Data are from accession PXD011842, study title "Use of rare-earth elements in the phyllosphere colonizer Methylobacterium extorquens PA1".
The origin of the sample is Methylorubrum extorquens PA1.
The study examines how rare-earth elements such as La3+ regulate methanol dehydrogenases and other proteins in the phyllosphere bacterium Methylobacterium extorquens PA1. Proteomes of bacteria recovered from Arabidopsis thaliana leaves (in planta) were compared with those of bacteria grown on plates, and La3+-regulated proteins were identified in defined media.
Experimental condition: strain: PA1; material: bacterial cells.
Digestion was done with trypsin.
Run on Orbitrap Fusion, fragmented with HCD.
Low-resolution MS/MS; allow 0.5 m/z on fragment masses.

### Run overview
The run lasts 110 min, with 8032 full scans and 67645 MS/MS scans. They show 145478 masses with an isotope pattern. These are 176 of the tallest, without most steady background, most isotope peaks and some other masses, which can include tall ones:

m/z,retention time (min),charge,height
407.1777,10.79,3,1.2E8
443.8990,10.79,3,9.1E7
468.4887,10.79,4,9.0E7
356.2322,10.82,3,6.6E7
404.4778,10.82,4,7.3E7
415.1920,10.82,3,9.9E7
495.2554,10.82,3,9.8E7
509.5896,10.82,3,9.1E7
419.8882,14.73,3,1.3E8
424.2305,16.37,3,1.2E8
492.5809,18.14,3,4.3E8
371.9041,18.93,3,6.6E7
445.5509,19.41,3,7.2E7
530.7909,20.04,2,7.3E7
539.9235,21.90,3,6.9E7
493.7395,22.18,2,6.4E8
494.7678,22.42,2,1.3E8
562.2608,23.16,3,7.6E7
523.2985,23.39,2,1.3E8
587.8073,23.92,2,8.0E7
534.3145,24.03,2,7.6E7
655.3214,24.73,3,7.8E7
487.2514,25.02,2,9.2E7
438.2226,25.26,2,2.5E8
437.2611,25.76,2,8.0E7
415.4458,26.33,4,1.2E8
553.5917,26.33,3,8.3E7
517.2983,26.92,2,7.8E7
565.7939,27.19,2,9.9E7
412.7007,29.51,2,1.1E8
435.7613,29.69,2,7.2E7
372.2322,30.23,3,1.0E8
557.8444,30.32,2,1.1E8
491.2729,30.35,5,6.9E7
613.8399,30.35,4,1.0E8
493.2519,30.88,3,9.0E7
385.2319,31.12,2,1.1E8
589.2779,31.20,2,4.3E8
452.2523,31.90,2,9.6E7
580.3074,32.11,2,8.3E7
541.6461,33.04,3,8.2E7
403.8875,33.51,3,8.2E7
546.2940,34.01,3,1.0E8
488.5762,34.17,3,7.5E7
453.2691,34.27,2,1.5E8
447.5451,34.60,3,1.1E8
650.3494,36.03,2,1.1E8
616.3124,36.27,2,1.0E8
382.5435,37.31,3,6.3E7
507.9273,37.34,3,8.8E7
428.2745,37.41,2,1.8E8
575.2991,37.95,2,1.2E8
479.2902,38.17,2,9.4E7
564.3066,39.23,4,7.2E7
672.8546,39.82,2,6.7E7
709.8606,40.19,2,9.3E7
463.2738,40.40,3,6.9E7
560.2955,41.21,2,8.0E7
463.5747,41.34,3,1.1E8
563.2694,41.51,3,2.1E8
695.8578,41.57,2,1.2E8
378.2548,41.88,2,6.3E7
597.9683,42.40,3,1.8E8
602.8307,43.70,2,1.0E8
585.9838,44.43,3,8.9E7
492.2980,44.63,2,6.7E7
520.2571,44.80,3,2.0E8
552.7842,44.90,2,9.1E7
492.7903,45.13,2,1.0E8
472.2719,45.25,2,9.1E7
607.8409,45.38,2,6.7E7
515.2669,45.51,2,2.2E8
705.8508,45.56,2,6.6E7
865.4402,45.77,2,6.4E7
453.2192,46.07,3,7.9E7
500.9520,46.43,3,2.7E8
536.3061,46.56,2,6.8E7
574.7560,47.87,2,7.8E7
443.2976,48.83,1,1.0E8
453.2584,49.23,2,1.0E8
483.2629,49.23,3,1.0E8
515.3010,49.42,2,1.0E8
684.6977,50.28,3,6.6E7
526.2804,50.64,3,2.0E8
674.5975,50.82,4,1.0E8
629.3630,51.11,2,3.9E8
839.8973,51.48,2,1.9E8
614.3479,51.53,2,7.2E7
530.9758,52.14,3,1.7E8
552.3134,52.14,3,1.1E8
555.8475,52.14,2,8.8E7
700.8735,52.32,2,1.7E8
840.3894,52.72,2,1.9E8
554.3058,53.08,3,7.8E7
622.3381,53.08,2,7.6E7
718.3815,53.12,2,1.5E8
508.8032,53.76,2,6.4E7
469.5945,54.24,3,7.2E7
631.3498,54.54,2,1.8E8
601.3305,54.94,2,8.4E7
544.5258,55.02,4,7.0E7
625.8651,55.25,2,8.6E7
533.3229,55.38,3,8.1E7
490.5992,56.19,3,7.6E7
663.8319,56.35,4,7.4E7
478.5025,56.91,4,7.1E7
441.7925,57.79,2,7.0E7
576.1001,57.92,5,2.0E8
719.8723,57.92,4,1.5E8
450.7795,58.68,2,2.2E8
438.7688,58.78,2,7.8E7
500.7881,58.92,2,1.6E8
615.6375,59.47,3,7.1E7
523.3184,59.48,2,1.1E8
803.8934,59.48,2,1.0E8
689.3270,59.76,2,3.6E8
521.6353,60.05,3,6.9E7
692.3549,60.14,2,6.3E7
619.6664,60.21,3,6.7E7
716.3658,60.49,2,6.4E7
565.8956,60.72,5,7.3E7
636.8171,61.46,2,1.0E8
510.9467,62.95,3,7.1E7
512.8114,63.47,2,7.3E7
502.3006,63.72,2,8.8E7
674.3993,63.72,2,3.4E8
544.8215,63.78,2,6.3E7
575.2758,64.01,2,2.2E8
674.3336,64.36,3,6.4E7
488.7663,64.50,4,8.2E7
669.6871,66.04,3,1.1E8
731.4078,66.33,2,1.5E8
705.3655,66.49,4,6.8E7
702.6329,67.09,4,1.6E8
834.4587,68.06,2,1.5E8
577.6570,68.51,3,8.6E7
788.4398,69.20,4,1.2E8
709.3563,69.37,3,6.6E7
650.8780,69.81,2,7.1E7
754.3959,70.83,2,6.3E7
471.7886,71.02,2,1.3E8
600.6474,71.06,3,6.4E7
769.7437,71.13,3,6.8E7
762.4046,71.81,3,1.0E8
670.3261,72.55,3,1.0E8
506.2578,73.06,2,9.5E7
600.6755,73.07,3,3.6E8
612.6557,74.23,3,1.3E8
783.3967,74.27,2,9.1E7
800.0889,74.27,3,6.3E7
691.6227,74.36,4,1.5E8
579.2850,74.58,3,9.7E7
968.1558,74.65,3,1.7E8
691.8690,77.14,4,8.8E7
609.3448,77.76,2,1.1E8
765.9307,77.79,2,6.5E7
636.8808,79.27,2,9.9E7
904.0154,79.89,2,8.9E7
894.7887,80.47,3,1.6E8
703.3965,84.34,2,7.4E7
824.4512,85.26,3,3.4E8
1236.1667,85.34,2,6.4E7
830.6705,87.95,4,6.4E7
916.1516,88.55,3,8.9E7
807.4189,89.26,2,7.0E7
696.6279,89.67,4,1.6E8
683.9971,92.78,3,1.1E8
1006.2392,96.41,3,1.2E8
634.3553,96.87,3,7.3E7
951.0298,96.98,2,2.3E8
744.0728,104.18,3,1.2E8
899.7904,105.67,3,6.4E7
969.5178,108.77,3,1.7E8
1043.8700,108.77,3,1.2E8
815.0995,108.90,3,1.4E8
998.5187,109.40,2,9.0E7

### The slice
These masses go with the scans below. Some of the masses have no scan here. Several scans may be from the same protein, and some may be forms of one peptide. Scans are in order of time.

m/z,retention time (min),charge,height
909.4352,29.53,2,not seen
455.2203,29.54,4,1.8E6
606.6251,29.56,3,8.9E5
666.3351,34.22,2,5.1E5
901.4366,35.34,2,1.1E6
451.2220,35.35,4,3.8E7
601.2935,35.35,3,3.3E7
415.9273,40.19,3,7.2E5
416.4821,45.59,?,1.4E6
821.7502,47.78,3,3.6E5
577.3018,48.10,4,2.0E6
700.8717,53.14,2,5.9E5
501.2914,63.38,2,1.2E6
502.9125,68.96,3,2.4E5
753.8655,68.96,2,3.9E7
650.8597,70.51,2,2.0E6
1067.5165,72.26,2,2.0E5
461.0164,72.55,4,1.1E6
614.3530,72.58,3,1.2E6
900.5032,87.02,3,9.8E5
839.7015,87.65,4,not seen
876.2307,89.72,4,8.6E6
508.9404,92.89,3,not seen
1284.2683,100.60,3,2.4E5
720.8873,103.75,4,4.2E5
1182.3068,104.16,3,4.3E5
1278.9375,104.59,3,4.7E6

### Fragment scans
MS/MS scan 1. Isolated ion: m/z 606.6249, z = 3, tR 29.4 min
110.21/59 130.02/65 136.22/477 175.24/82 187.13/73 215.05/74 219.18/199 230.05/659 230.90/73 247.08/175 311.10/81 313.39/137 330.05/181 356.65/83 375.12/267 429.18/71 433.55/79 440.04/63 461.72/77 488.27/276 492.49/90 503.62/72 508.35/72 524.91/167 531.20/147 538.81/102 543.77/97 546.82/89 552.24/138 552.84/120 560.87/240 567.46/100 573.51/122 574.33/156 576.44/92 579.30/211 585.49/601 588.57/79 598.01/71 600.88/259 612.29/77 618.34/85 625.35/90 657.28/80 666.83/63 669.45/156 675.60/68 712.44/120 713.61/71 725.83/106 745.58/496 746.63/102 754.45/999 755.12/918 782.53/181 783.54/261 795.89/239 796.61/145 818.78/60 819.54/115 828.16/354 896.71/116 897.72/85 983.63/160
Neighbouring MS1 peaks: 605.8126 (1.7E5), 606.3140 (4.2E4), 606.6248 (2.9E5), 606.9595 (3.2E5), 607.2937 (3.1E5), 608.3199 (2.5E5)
Possible sequences: {"YM(+15.99)GTNDHSIASHLVTR": "99%"}
Peak assignments:
| m/z | ion |
|---|---|
| 110.21 | imm. H |
| 136.22 | imm. Y |
| 175.24 | y1 |
| 311.10 | b2 |
| 313.39 | y5 2+ |
| 375.12 | y3 |
| 461.72 | b8 2+ |
| 488.27 | y4 |
| 492.49 | y9 2+ |
| 560.87 | y10 2+ |
| 600.88 | p-H2O 3+ |
| 618.34 | y11 2+ |
| 625.35 | y5 |
| 675.60 | y12 2+ |
| 712.44 | y6 |
| 713.61 | y6 M+1 |
| 725.83 | y13 2+ |
| 745.58 | y14-H2O 2+ |
| 754.45 | y14 2+ |
| 783.54 | y7 |
| 828.16 | y15 2+ |
| 896.71 | y8 |
| 897.72 | y8 M+1 |
| 983.63 | y9 |

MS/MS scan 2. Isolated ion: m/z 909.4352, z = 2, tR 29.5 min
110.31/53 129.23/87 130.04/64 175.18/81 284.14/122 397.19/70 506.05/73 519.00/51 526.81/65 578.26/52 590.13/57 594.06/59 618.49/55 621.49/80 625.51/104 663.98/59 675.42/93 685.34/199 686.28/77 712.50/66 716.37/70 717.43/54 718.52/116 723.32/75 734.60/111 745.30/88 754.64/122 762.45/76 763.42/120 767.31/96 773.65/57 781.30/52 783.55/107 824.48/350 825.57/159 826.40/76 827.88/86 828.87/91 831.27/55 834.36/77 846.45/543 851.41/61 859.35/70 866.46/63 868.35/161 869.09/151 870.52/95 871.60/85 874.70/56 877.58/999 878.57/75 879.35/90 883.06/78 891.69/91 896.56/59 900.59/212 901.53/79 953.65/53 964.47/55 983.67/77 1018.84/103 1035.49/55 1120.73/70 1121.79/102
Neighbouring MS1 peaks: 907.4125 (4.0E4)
Same neutral mass as scan 1, in a different charge state and at about the same time. Recurring here: that scan's y6, y7, y8, y9, y11 2+, y12 2+, y14 2+ and y15 2+.
Possible sequences: {"YM(+15.99)GTNDHSIASHLVTR": "99%"}
Peak assignments:
| m/z | ion |
|---|---|
| 175.18 | y1 |
| 618.49 | y11 2+ |
| 625.51 | y5 |
| 675.42 | y12 2+ |
| 712.50 | y6 |
| 754.64 | y14 2+ |
| 783.55 | y7 |
| 827.88 | y15 2+ |
| 896.56 | y8 |
| 900.59 | p-H2O 2+ |
| 983.67 | y9 |
| 1035.49 | b9 |
| 1120.73 | y10 |

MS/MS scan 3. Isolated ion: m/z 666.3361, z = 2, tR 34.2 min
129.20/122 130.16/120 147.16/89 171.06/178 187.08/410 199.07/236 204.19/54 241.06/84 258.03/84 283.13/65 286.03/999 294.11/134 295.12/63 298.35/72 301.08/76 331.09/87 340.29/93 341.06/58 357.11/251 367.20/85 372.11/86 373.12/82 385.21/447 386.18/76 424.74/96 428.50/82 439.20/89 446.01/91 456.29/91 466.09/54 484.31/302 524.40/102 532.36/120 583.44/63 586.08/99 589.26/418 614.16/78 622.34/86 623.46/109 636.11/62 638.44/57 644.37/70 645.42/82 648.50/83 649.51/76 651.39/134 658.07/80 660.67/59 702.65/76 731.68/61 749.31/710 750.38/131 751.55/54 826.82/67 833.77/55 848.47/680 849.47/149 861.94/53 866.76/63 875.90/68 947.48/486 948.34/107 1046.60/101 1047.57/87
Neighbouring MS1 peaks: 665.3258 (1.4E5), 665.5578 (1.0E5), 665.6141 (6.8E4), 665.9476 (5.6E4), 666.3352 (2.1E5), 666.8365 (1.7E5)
Possible sequences: {"GEVVVVC(+57.02)GPSGSGK": "99%"}
Peak assignments:
| m/z | ion |
|---|---|
| 129.20 | y1-H2O |
| 147.16 | y1 |
| 187.08 | b2 |
| 204.19 | y2 |
| 286.03 | b3 |
| 331.09 | y4-NH3 |
| 367.20 | b4-H2O |
| 385.21 | b4 |
| 386.18 | b4 M+1 |
| 424.74 | y9 2+ |
| 456.29 | a5 |
| 484.31 | b5 |
| 532.36 | y6 |
| 583.44 | b6 |
| 589.26 | y7 |
| 749.31 | y8 |
| 750.38 | y8 M+1 |
| 848.47 | y9 |
| 849.47 | y9 M+1 |
| 947.48 | y10 |
| 948.34 | y10 M+1 |
| 1046.60 | y11 |

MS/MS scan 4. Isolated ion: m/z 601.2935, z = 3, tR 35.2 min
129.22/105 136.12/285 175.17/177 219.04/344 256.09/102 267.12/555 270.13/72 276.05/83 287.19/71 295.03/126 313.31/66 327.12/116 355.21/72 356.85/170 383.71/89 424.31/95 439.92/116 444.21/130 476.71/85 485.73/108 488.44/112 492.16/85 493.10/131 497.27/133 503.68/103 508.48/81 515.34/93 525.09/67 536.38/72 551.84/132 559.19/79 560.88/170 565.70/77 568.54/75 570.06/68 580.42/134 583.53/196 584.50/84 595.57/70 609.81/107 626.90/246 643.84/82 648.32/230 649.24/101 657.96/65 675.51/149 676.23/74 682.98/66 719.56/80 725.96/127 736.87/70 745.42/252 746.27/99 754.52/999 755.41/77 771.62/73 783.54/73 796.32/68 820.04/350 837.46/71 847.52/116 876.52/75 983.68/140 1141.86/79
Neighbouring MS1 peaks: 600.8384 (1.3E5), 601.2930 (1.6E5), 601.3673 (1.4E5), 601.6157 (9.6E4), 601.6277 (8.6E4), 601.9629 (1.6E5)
Compared with scan 1, the neutral mass is about 15.99 Da lighter. The peaks in common include scan 1's y5 2+, y7, y9, y9 2+, y10 2+, y12 2+, y13 2+ and y14 2+. Moved by the same mass, divided by the ion's charge: that scan's b2 to 295.03, y15 2+ to 820.04.
Possible sequences: {"YMGTNDHSIASHLVTR": "99%"}
Peak assignments:
| m/z | ion |
|---|---|
| 136.12 | imm. Y |
| 175.17 | y1 |
| 267.12 | a2 |
| 276.05 | y2 |
| 295.03 | b2 |
| 313.31 | y5 2+ |
| 356.85 | y6 2+ |
| 439.92 | y8-H2O 2+ |
| 488.44 | y4 |
| 492.16 | y9 2+ |
| 503.68 | y14 3+ or b14-H2O 3+ |
| 560.88 | y10 2+ |
| 580.42 | b11-H2O 2+ |
| 595.57 | p-H2O 3+ |
| 657.96 | b12 2+ |
| 675.51 | y12 2+ |
| 725.96 | y13 2+ |
| 754.52 | y14 2+ |
| 783.54 | y7 |
| 820.04 | y15 2+ |
| 983.68 | y9 |

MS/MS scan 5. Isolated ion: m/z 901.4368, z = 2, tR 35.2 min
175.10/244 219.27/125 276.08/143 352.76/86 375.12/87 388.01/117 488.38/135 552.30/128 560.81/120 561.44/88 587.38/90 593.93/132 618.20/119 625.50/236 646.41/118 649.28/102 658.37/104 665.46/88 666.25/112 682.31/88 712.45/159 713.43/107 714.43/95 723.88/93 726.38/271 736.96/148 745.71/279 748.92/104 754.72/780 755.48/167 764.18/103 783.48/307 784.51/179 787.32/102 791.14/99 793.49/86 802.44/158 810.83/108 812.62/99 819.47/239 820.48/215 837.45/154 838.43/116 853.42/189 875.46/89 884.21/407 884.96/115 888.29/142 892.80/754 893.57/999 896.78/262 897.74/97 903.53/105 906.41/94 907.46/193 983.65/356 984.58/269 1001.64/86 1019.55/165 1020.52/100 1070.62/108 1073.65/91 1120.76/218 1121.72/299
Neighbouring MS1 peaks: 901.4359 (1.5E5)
The same neutral mass as scan 4, at another charge and at about the same time. Recurring here: scan 4's y1, y2, y4, y7, y9 and y14 2+.
Possible sequences: {"YMGTNDHSIASHLVTR": "99%"}
Peak assignments:
| m/z | ion |
|---|---|
| 175.10 | y1 |
| 276.08 | y2 |
| 488.38 | y4 |
| 625.50 | y5 |
| 665.46 | b6-NH3 |
| 682.31 | b6 |
| 712.45 | y6 |
| 754.72 | y14 2+ |
| 783.48 | y7 |
| 784.51 | y7 M+1 |
| 802.44 | b7-NH3 |
| 819.47 | b7 |
| 892.80 | p-H2O 2+ |
| 896.78 | y8 |
| 897.74 | y8 M+1 |
| 906.41 | b8 |
| 983.65 | y9 |
| 984.58 | y9 M+1 |
| 1019.55 | b9 |
| 1020.52 | b9 M+1 |
| 1120.76 | y10 |

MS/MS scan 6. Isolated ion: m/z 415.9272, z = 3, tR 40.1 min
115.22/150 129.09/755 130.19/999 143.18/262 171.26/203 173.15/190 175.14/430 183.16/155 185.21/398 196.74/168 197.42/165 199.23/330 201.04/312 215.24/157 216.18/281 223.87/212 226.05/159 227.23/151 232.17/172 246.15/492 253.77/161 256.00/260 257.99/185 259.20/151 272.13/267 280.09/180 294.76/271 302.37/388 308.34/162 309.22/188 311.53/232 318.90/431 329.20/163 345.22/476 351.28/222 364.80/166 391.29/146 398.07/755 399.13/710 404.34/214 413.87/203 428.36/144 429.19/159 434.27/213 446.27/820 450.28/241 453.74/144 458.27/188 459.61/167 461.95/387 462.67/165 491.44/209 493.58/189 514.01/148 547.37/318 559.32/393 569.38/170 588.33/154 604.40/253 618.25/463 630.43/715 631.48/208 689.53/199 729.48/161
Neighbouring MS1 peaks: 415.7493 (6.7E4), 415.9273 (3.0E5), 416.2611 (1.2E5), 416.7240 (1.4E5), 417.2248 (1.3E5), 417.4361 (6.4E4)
Possible sequences: {"PKPPPVALTGIR": "99%"}
Peak assignments:
| m/z | ion |
|---|---|
| 175.14 | y1 |
| 226.05 | b2 |
| 345.22 | y3 |
| 413.87 | y8 2+ |
| 429.19 | y4-NH3 |
| 446.27 | y4 |
| 559.32 | y5 |
| 630.43 | y6 |
| 631.48 | y6 M+1 |
| 729.48 | y7 |

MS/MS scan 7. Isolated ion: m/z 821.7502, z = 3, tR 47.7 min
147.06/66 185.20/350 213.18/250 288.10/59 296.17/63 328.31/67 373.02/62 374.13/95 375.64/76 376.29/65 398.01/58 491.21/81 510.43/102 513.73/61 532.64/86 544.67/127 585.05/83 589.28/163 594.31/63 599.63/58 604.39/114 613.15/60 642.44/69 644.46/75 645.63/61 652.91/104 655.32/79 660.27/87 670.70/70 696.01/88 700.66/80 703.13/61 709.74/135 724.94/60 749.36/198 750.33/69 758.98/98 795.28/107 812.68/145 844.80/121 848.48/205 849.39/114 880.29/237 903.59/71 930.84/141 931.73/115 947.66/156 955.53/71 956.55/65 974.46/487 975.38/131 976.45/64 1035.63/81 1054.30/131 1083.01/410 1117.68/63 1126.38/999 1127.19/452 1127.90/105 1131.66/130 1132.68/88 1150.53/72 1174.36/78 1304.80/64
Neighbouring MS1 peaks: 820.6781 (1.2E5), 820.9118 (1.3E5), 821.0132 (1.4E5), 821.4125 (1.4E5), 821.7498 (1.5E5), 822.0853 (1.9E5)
Against scan 3, the neutral mass is about 1131.57 Da heavier. The peaks in common include scan 3's y1, y7, y8, y9 and y10.
Possible sequences: {"VLSGC(+57.02)STAVTRGEVVVVC(+57.02)GPSGSGK": "99%"}
Peak assignments:
| m/z | ion |
|---|---|
| 147.06 | y1 |
| 185.20 | a2 |
| 213.18 | b2 |
| 589.28 | y7 |
| 604.39 | b6 |
| 660.27 | b13 2+ |
| 703.13 | y21 3+ |
| 709.74 | b14 2+ |
| 749.36 | y8 |
| 750.33 | y8 M+1 |
| 758.98 | b15 2+ |
| 795.28 | y16 2+ |
| 844.80 | y17 2+ |
| 848.48 | y9 |
| 849.39 | y9 M+1 |
| 880.29 | y18 2+ |
| 930.84 | y19 2+ |
| 947.66 | y10 |
| 974.46 | y20 2+ |
| 1054.30 | y21 2+ |
| 1083.01 | y22 2+ |
| 1126.38 | y23 2+ |

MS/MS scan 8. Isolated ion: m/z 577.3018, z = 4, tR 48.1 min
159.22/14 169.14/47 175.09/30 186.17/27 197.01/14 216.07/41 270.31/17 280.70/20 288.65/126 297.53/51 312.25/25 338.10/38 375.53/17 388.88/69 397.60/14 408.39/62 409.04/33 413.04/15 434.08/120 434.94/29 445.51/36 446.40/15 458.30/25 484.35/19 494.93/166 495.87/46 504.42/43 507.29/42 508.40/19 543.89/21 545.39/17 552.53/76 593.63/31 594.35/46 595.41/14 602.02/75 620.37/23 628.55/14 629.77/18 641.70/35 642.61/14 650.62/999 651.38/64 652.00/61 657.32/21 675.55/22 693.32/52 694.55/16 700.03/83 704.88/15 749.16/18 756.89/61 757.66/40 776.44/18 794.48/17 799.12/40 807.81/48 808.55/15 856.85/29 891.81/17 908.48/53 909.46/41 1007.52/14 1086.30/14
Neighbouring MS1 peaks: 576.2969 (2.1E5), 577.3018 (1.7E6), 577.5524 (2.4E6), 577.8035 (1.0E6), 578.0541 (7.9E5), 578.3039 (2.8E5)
Possible sequences: {"HGVNVSVTNVPVDGDAAETLRR": "99%"}
Peak assignments:
| m/z | ion |
|---|---|
| 175.09 | y1 |
| 288.65 | b6-H2O 2+ |
| 434.08 | y12 3+ |
| 494.93 | y9 2+ |
| 504.42 | b10 2+ |
| 507.29 | b5 |
| 508.40 | b5 M+1 |
| 594.35 | b6 |
| 595.41 | b6 M+1 |
| 602.02 | y11 2+ |
| 650.62 | y12 2+ |
| 693.32 | b7 |
| 700.03 | y13 2+ |
| 756.89 | y14 2+ |
| 908.48 | b9 |

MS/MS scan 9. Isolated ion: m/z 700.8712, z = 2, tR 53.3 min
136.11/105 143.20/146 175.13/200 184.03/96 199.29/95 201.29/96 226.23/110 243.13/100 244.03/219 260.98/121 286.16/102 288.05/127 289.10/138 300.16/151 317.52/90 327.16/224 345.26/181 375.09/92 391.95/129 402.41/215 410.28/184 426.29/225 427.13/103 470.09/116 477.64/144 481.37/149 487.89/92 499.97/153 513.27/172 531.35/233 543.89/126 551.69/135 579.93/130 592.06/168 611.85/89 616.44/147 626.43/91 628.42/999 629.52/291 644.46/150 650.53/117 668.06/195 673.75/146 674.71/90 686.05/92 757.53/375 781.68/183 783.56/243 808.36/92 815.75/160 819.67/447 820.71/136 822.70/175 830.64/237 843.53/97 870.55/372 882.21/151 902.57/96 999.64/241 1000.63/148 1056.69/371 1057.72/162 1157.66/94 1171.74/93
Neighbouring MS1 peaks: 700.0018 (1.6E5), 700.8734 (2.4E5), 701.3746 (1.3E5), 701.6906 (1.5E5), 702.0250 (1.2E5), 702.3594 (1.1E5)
Possible sequences: {"SGVTGEIEPGLSVR": "99%"}
Peak assignments:
| m/z | ion |
|---|---|
| 175.13 | y1 |
| 226.23 | b3-H2O |
| 327.16 | b4-H2O |
| 345.26 | b4 |
| 402.41 | b5 |
| 513.27 | b6-H2O |
| 531.35 | b6 or y5 |
| 616.44 | a7 |
| 626.43 | b7-H2O |
| 628.42 | y6 |
| 629.52 | y6 M+1 |
| 644.46 | b7 |
| 757.53 | y7 |
| 870.55 | y8 |
| 999.64 | y9 |
| 1000.63 | y9 M+1 |
| 1056.69 | y10 |
| 1057.72 | y10 M+1 |
| 1157.66 | y11 |

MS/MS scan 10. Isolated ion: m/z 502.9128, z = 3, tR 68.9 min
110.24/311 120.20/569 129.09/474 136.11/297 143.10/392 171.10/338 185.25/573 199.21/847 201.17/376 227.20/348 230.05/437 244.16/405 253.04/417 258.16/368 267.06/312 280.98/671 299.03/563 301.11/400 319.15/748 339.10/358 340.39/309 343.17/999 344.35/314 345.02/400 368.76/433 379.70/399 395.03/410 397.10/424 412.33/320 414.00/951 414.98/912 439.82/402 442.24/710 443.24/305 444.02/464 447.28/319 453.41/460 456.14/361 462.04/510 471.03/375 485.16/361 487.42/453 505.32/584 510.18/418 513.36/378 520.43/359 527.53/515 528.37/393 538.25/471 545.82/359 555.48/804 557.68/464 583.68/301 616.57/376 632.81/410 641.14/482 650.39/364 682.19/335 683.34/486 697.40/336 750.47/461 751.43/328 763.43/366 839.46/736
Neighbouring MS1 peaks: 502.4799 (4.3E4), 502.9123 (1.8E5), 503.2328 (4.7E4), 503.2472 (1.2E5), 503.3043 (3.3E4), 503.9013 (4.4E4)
Possible sequences: {"LDNVLLGNYHDYA": "99%"}
Peak assignments:
| m/z | ion |
|---|---|
| 110.24 | imm. H |
| 136.11 | imm. Y |
| 201.17 | a2 |
| 253.04 | y2 |
| 343.17 | b3 |
| 442.24 | b4 |
| 505.32 | y4 |
| 555.48 | b5 |
| 697.40 | y12 2+ |
| 839.46 | y7 or b8 |

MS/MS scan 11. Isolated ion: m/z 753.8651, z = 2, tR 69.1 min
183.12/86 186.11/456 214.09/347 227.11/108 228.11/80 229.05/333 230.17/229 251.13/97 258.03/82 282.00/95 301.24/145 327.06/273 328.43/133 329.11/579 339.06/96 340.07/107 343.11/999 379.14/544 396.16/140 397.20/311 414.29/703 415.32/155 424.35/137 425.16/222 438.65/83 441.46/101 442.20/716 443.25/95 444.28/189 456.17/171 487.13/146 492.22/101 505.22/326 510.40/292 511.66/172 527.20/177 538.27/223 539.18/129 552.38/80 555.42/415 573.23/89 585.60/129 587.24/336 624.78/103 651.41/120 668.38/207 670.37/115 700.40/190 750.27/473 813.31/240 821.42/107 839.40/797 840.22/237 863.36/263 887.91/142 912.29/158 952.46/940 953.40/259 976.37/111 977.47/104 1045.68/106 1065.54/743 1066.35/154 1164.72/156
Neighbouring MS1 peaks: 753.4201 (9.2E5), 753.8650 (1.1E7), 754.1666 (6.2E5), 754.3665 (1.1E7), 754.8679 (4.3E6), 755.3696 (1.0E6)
The same neutral mass as scan 10, in a different charge state and at about the same time. Recurring here: that scan's b3, b4, b5 and y4.
Possible sequences: {"LDNVLLGNYHDYA": "99%"}
Peak assignments:
| m/z | ion |
|---|---|
| 229.05 | b2 |
| 343.11 | b3 |
| 414.29 | a4 |
| 425.16 | b4-NH3 |
| 442.20 | b4 |
| 443.25 | b4 M+1 |
| 505.22 | y4 |
| 538.27 | b5-NH3 |
| 555.42 | b5 |
| 651.41 | b6-NH3 |
| 668.38 | b6 or y5 |
| 821.42 | b8-H2O or y7-H2O |
| 839.40 | y7 |
| 840.22 | y7 M+1 |
| 952.46 | y8 |
| 953.40 | y8 M+1 |
| 1065.54 | y9 |
| 1066.35 | y9 M+1 |
| 1164.72 | y10 |

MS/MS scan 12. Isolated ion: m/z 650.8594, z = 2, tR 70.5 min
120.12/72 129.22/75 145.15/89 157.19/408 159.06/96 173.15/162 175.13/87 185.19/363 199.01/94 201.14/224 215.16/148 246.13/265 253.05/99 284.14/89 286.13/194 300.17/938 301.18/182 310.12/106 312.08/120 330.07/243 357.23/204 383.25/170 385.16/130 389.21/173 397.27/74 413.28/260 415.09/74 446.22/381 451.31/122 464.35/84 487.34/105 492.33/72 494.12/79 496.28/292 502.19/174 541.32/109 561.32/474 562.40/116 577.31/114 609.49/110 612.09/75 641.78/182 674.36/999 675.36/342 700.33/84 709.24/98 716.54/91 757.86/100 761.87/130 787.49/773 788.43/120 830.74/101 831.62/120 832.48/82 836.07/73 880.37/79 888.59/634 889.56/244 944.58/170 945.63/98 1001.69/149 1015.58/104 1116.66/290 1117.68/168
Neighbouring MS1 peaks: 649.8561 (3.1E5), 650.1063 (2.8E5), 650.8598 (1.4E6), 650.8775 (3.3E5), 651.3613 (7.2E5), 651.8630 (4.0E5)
Possible sequences: {"LADLTILDAEAR": "99%"}
Peak assignments:
| m/z | ion |
|---|---|
| 157.19 | a2 |
| 175.13 | y1 |
| 185.19 | b2 |
| 246.13 | y2 |
| 300.17 | b3 |
| 357.23 | y3-H2O |
| 413.28 | b4 |
| 446.22 | y4 |
| 492.33 | y9-H2O 2+ |
| 496.28 | b5-H2O |
| 561.32 | y5 |
| 562.40 | y5 M+1 |
| 609.49 | b6-H2O |
| 641.78 | p-H2O 2+ |
| 674.36 | y6 |
| 675.36 | y6 M+1 |
| 787.49 | y7 |
| 788.43 | y7 M+1 |
| 888.59 | y8 |
| 889.56 | y8 M+1 |
| 1001.69 | y9 |
| 1116.66 | y10 |
| 1117.68 | y10 M+1 |

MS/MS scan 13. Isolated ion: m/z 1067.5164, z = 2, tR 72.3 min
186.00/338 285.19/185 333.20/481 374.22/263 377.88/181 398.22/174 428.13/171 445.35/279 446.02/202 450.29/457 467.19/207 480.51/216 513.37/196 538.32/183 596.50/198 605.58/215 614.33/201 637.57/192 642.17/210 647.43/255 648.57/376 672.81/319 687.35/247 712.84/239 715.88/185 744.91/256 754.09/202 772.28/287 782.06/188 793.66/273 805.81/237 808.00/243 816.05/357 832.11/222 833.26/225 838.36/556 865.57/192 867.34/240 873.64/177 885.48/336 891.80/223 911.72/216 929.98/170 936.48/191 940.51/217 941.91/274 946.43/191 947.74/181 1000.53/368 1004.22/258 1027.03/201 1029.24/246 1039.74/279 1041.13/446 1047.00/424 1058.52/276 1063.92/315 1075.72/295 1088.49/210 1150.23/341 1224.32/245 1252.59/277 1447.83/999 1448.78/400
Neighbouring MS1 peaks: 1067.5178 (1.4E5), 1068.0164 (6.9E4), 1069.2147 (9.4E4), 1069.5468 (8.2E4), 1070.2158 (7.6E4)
Possible sequences: {"C(+57.02)VNALEPFQEGQITVDGTR": "90%"}
Peak assignments:
| m/z | ion |
|---|---|
| 333.20 | y3 |
| 374.22 | b3 |
| 428.13 | b4-NH3 |
| 445.35 | b4 |
| 538.32 | y10 2+ |
| 648.57 | y6 |
| 687.35 | b6 |
| 946.43 | y9 |
| 1075.72 | y10 |
| 1447.83 | y13 |
| 1448.78 | y13 M+1 |

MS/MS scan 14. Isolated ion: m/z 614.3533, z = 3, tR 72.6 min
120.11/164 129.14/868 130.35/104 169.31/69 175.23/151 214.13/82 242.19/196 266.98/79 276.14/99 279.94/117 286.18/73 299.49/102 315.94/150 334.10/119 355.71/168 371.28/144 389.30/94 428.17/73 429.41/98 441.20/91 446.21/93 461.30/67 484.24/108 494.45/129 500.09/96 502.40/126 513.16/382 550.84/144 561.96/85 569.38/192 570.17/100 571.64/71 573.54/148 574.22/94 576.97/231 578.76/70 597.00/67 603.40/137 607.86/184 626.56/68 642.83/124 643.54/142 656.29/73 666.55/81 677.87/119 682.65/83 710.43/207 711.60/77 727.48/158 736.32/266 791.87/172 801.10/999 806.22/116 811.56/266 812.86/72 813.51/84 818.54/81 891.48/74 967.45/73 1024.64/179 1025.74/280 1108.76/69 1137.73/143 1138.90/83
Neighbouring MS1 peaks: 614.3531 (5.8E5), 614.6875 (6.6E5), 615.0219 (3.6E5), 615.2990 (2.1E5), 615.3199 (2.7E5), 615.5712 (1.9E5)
Possible sequences: {"LKEWFLGGVTHALLTR": "99%"}
Peak assignments:
| m/z | ion |
|---|---|
| 120.11 | imm. F |
| 175.23 | y1 |
| 242.19 | b2 |
| 276.14 | y2 |
| 371.28 | b3 |
| 389.30 | y3 |
| 484.24 | y9 2+ |
| 502.40 | y4 |
| 513.16 | y10 2+ |
| 569.38 | y11 2+ |
| 573.54 | y5 |
| 576.97 | y15 3+ |
| 642.83 | y12 2+ |
| 710.43 | y6 |
| 711.60 | y6 M+1 |
| 811.56 | y7 |
| 1024.64 | y10 |
| 1137.73 | y11 |
| 1138.90 | y11 M+1 |

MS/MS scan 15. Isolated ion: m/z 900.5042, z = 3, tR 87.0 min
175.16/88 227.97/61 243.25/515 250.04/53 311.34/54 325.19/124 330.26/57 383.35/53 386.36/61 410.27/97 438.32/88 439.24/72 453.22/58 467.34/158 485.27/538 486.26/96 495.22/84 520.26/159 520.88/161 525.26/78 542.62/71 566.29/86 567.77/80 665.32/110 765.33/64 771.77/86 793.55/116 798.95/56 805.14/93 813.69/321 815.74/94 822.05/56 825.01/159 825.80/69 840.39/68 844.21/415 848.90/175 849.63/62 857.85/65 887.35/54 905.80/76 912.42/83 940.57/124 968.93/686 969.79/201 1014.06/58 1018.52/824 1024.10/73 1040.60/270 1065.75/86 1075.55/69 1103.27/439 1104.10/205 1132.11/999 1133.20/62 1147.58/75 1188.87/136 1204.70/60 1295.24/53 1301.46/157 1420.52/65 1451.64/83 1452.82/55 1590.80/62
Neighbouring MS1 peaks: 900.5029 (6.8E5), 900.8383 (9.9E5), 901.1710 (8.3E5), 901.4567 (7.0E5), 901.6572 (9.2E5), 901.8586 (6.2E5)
Possible sequences: {"VAGPIGGIVGGAVGGAVGGVN(+0.98)GVLGIDPGRR": "40%"}
Peak assignments:
| m/z | ion |
|---|---|
| 175.16 | y1 |
| 227.97 | b3 |
| 243.25 | y4 2+ |
| 325.19 | b4 |
| 410.27 | a5 |
| 438.32 | b5 |
| 467.34 | y4-H2O or a6 |
| 485.27 | y4 |
| 486.26 | y4 M+1 |
| 495.22 | b6 |
| 520.26 | y10 2+ |
| 665.32 | b8 |
| 793.55 | a10 |
| 822.05 | b21-H2O 2+ |
| 825.01 | y28 3+ |
| 844.21 | y29 3+ |
| 968.93 | y22 2+ |
| 1018.52 | y23 2+ |
| 1065.75 | y24-H2O 2+ |
| 1103.27 | y25 2+ |
| 1132.11 | y26 2+ |
| 1147.58 | b28-H2O 2+ |

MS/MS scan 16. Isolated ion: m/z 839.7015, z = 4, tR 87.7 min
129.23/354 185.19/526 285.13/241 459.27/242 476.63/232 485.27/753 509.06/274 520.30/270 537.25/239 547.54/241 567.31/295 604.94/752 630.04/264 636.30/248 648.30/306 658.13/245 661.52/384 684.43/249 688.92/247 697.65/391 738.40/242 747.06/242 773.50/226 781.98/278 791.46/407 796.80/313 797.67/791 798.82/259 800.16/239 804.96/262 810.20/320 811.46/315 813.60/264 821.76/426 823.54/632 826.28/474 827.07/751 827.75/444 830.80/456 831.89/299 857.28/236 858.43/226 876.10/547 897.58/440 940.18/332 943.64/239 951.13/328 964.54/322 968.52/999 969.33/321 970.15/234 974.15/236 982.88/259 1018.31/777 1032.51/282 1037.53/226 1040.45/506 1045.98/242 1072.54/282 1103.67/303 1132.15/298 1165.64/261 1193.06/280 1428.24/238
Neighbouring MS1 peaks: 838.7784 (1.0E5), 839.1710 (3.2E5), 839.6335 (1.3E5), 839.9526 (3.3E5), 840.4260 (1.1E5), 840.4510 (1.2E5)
Possible sequences: {"GAAEGDRVAGPIGGIVGGAVGGAVGGVN(+0.98)GVLGIDPGRR": "75%"}
Peak assignments:
| m/z | ion |
|---|---|
| 129.23 | b2 |
| 485.27 | y4 |
| 520.30 | y10 2+ |
| 604.94 | b14 2+ |
| 661.52 | b15 2+ |
| 684.43 | y14 2+ |
| 738.40 | b8-H2O |
| 876.10 | y19 2+ |
| 940.18 | y21 2+ |
| 964.54 | b11-NH3 or y9-H2O |
| 968.52 | y22 2+ |
| 982.88 | y9 |
| 1018.31 | y23 2+ |
| 1428.24 | y32 2+ |

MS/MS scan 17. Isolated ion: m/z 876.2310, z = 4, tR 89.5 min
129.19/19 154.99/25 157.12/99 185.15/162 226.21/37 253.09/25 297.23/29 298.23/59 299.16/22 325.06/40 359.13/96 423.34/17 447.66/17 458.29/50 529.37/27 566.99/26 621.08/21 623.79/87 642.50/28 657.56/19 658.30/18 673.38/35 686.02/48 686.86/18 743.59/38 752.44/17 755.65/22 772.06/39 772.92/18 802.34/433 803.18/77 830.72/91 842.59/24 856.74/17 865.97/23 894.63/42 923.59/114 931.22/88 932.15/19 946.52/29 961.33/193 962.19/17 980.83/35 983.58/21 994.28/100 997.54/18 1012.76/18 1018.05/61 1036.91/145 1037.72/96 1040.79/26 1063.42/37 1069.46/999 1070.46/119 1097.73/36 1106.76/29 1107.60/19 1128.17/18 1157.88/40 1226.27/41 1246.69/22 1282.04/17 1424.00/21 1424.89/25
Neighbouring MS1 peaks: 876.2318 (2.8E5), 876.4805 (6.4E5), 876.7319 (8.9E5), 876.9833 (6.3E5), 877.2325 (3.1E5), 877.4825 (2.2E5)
Possible sequences: {"AIIPGAVISVRPVGVLVMEDDGGEDEKIIAVPSR": "99%"}
Peak assignments:
| m/z | ion |
|---|---|
| 157.12 | a2 or y1-H2O |
| 185.15 | b2 |
| 298.23 | b3 |
| 359.13 | y3 |
| 458.29 | y4 |
| 529.37 | y5 |
| 621.08 | y17 3+ |
| 642.50 | y6 |
| 755.65 | y7 |
| 772.06 | b16 2+ |
| 923.59 | y26 3+ |
| 931.22 | y17 2+ |
| 961.33 | y27 3+ |
| 980.83 | y18 2+ |
| 994.28 | y28 3+ |
| 1036.91 | y19 2+ or y30 3+ |

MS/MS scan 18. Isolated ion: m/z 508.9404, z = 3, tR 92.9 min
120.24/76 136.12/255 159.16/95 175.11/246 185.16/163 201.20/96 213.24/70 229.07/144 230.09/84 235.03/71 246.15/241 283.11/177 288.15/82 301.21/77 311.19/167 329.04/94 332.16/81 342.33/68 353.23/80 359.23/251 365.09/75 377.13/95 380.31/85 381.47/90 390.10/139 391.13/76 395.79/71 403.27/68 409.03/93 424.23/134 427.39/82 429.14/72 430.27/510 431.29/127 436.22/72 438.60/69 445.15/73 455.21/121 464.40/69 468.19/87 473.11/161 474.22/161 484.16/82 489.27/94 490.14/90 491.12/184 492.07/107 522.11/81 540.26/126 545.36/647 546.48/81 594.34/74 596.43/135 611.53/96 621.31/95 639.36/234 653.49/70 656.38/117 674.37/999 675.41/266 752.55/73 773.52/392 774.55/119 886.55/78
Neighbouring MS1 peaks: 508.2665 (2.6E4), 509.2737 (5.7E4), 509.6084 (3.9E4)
Possible sequences: {"YFSAAVLVEDAIAR": "99%"}
Peak assignments:
| m/z | ion |
|---|---|
| 120.24 | imm. F |
| 136.12 | imm. Y |
| 175.11 | y1 |
| 246.15 | y2 |
| 283.11 | a2 |
| 311.19 | b2 |
| 359.23 | y3 |
| 430.27 | y4 |
| 431.29 | y4 M+1 |
| 491.12 | b9 2+ |
| 540.26 | b5 |
| 545.36 | y5 |
| 546.48 | y5 M+1 |
| 621.31 | b6-H2O |
| 639.36 | b6 |
| 656.38 | y6-H2O |
| 674.37 | y6 |
| 675.41 | y6 M+1 |
| 752.55 | b7 |
| 773.52 | y7 |
| 774.55 | y7 M+1 |
| 886.55 | y8 |

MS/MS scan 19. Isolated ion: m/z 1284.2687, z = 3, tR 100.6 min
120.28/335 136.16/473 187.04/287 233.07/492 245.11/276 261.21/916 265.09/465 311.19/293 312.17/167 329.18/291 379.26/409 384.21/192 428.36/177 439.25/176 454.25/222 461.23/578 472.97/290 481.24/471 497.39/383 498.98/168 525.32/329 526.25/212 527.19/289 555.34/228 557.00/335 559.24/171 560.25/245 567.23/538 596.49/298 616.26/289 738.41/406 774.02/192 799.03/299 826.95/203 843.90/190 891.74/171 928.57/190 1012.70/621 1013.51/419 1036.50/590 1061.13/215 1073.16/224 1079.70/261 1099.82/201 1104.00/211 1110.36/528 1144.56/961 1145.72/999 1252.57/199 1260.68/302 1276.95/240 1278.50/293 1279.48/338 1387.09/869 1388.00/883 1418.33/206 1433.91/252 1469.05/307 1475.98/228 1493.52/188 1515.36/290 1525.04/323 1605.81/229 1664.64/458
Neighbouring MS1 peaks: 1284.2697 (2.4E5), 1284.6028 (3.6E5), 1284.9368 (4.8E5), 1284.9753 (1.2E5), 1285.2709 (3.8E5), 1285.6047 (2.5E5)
Possible sequences: {"FLYTPM(+15.99)FYPGNYGFIPHTLSGDGDPC(+57.02)DVLVANTR": "60%"}
Peak assignments:
| m/z | ion |
|---|---|
| 120.28 | imm. F |
| 136.16 | imm. Y |
| 233.07 | a2 |
| 261.21 | b2 |
| 461.23 | y4 |
| 525.32 | b4 |
| 560.25 | y5 |
| 1012.70 | y19 2+ |
| 1073.16 | b18-H2O 2+ |
| 1079.70 | b8 |
| 1144.56 | y10 |
| 1252.57 | y23 2+ |
| 1278.50 | p-H2O 3+ |
| 1387.09 | y26 2+ |
| 1493.52 | b12-NH3 |

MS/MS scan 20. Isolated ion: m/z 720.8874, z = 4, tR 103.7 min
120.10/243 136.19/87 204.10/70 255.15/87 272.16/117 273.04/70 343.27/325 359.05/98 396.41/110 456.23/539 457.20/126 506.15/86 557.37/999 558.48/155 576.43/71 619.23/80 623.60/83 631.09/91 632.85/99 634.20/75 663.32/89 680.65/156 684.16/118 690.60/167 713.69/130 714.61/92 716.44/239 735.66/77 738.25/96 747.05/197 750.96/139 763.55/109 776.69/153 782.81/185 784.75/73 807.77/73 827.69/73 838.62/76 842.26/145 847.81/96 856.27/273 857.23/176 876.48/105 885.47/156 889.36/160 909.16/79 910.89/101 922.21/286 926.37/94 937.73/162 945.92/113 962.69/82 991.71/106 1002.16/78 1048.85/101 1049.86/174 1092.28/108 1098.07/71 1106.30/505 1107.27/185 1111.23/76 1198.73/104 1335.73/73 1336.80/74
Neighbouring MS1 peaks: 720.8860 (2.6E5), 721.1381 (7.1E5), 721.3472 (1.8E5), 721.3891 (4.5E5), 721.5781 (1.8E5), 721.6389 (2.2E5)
Possible sequences: {"VGMVFQHFELFPHLSVLDNLTLAPR": "99%"}
Peak assignments:
| m/z | ion |
|---|---|
| 120.10 | imm. F |
| 255.15 | y2-NH3 |
| 272.16 | y2 |
| 343.27 | y3 |
| 456.23 | y4 |
| 457.20 | y4 M+1 |
| 557.37 | y5 |
| 558.48 | y5 M+1 |
| 842.26 | b14 2+ |
| 876.48 | b15-H2O 2+ |
| 885.47 | b15 2+ |
| 909.16 | y23 3+ |
| 991.71 | b17 2+ |
| 1106.30 | b19 2+ |
| 1198.73 | y11 |
| 1335.73 | b11 |
| 1336.80 | b11 M+1 |

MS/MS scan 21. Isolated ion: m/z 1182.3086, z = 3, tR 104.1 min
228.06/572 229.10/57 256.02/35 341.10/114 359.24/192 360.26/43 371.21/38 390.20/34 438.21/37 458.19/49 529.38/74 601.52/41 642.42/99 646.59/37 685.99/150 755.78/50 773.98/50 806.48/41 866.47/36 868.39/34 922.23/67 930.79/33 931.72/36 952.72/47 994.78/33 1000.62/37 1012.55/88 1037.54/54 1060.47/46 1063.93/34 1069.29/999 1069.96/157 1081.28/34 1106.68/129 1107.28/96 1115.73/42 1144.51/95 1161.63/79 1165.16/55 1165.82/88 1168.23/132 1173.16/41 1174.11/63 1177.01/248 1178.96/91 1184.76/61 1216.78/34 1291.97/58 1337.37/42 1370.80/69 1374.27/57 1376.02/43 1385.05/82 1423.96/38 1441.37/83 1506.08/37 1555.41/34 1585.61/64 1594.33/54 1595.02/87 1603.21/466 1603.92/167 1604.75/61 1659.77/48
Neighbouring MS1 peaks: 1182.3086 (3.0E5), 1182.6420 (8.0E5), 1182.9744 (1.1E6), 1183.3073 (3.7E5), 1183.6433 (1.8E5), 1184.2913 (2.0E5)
Possible sequences: {"(+43.01)-AIIPGAVISVRPVGVLVMEDDGGEDEKIIAVPSR": "40%"}
Peak assignments:
| m/z | ion |
|---|---|
| 228.06 | b2 |
| 341.10 | b3 or y3-H2O |
| 359.24 | y3 |
| 360.26 | y3 M+1 |
| 438.21 | b4 |
| 458.19 | y4 |
| 529.38 | y5 |
| 642.42 | y6 |
| 685.99 | y13 2+ or y19-H2O 3+ |
| 866.47 | y8-NH3 |
| 1012.55 | y9 |
| 1069.29 | y31 3+ |
| 1144.51 | y33 3+ |
| 1370.80 | y13 |
| 1603.21 | y31 2+ |

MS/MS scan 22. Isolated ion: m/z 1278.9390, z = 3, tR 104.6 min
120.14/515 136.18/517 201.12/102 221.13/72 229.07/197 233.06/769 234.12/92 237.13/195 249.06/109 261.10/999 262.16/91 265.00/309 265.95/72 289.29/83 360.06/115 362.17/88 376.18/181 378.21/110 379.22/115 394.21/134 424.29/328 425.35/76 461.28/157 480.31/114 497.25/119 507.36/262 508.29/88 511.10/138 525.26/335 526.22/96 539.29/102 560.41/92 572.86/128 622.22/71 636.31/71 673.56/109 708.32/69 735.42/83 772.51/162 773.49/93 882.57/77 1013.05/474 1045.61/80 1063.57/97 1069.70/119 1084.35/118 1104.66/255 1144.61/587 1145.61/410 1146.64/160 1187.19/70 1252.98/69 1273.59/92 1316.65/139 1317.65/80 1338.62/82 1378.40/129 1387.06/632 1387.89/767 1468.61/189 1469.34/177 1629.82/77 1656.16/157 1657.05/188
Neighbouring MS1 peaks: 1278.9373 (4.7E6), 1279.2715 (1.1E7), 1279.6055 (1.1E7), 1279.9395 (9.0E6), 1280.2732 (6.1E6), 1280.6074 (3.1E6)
Possible sequences: {"FLYTPMFYPGNYGFIPHTLSGDGDPC(+57.02)DVLVANTR": "90%"}
Peak assignments:
| m/z | ion |
|---|---|
| 120.14 | imm. F |
| 136.18 | imm. Y |
| 233.06 | a2 |
| 261.10 | b2 |
| 424.29 | b3 |
| 425.35 | b3 M+1 |
| 461.28 | y4 |
| 497.25 | a4 |
| 507.36 | b4-H2O |
| 508.29 | b4-H2O M+1 |
| 525.26 | b4 |
| 526.22 | b4 M+1 |
| 560.41 | y5 |
| 572.86 | y10 2+ |
| 622.22 | b5 |
| 673.56 | y6 |
| 735.42 | b6-H2O |
| 772.51 | y7 |
| 773.49 | y7 M+1 |
| 882.57 | b7-H2O |
| 1045.61 | b8-H2O |
| 1063.57 | b8 |
| 1144.61 | y10 |
| 1145.61 | y10 M+1 |
| 1252.98 | y23 2+ |
| 1316.65 | y12 |
| 1317.65 | y12 M+1 |
| 1338.62 | y25 2+ |
| 1387.06 | y26 2+ |
| 1468.61 | y27 2+ |
| 1656.16 | y30 2+ |

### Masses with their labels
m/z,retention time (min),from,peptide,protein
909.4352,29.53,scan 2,YM(+15.99)GTNDHSIASHLVTR,eshA
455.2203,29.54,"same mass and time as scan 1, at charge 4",YM(+15.99)GTNDHSIASHLVTR,eshA
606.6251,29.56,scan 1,YM(+15.99)GTNDHSIASHLVTR,eshA
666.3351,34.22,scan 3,GEVVVVC(+57.02)GPSGSGK,gltL
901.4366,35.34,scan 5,YMGTNDHSIASHLVTR,eshA
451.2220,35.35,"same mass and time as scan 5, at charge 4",YMGTNDHSIASHLVTR,eshA
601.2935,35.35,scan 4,YMGTNDHSIASHLVTR,eshA
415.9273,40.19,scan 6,PKPPPVALTGIR,Universal stress protein (A0AAX3WDP9)
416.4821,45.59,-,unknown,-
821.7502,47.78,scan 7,VLSGC(+57.02)STAVTRGEVVVVC(+57.02)GPSGSGK,gltL
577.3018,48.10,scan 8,HGVNVSVTNVPVDGDAAETLRR,Universal stress protein (A0AAX3WDP9)
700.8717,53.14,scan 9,SGVTGEIEPGLSVR,eshA
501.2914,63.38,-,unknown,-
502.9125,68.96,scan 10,LDNVLLGNYHDYA,eshA
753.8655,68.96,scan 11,LDNVLLGNYHDYA,eshA
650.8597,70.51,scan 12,LADLTILDAEAR,Universal stress protein (A0AAX3WDP9)
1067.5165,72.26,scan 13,C(+57.02)VNALEPFQEGQITVDGTR,gltL
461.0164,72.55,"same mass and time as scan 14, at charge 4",LKEWFLGGVTHALLTR,Universal stress protein (A0AAX3WDP9)
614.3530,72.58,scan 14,LKEWFLGGVTHALLTR,Universal stress protein (A0AAX3WDP9)
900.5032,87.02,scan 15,VAGPIGGIVGGAVGGAVGGVN(+0.98)GVLGIDPGRR (only a guess),"Uncharacterized protein (A0A1S1P2Z8), if the peptide is right"
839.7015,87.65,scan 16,GAAEGDRVAGPIGGIVGGAVGGAVGGVN(+0.98)GVLGIDPGRR (uncertain),"Uncharacterized protein (A0A1S1P2Z8), if the peptide is right"
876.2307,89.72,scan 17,AIIPGAVISVRPVGVLVMEDDGGEDEKIIAVPSR,ppa
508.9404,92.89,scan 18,YFSAAVLVEDAIAR,eshA
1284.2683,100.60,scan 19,FLYTPM(+15.99)FYPGNYGFIPHTLSGDGDPC(+57.02)DVLVANTR (uncertain),"ppa, if the peptide is right"
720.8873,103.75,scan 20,VGMVFQHFELFPHLSVLDNLTLAPR,gltL
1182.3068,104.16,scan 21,(+43.01)-AIIPGAVISVRPVGVLVMEDDGGEDEKIIAVPSR (only a guess),"ppa, if the peptide is right"
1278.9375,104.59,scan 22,FLYTPMFYPGNYGFIPHTLSGDGDPC(+57.02)DVLVANTR,ppa

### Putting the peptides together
- Scans 1, 2, 4, 5, 9, 10, 11 and 18: 4 peptides of Cyclic nucleotide-binding domain-containing protein (eshA, A0A1P8QJB3, Methylorubrum extorquens). These scans cover residues 407-463 of its 463 residues.
- Scans 3, 7, 13 and 20: 4 peptides of Glutamate and aspartate transporter subunit ATP-binding component of ABC superfamily (gltL, A0A2N9ALT5, Methylorubrum extorquens). These scans cover residues 32-56, 62-80 and 95-119 of its 258 residues.
- Scans 6, 8, 12 and 14: 4 peptides of Universal stress protein (KEC54_19260, A0AAX3WDP9, Methylorubrum extorquens). These scans cover residues 2-13, 121-132, 221-242 and 262-277 of its 286 residues.
- Scans 17 and 22: 2 peptides of Inorganic pyrophosphatase (ppa, A0A1S1P3D7, Methylorubrum extorquens). These scans cover residues 45-112 of its 179 residues. Scans 19 and 21 may belong here too.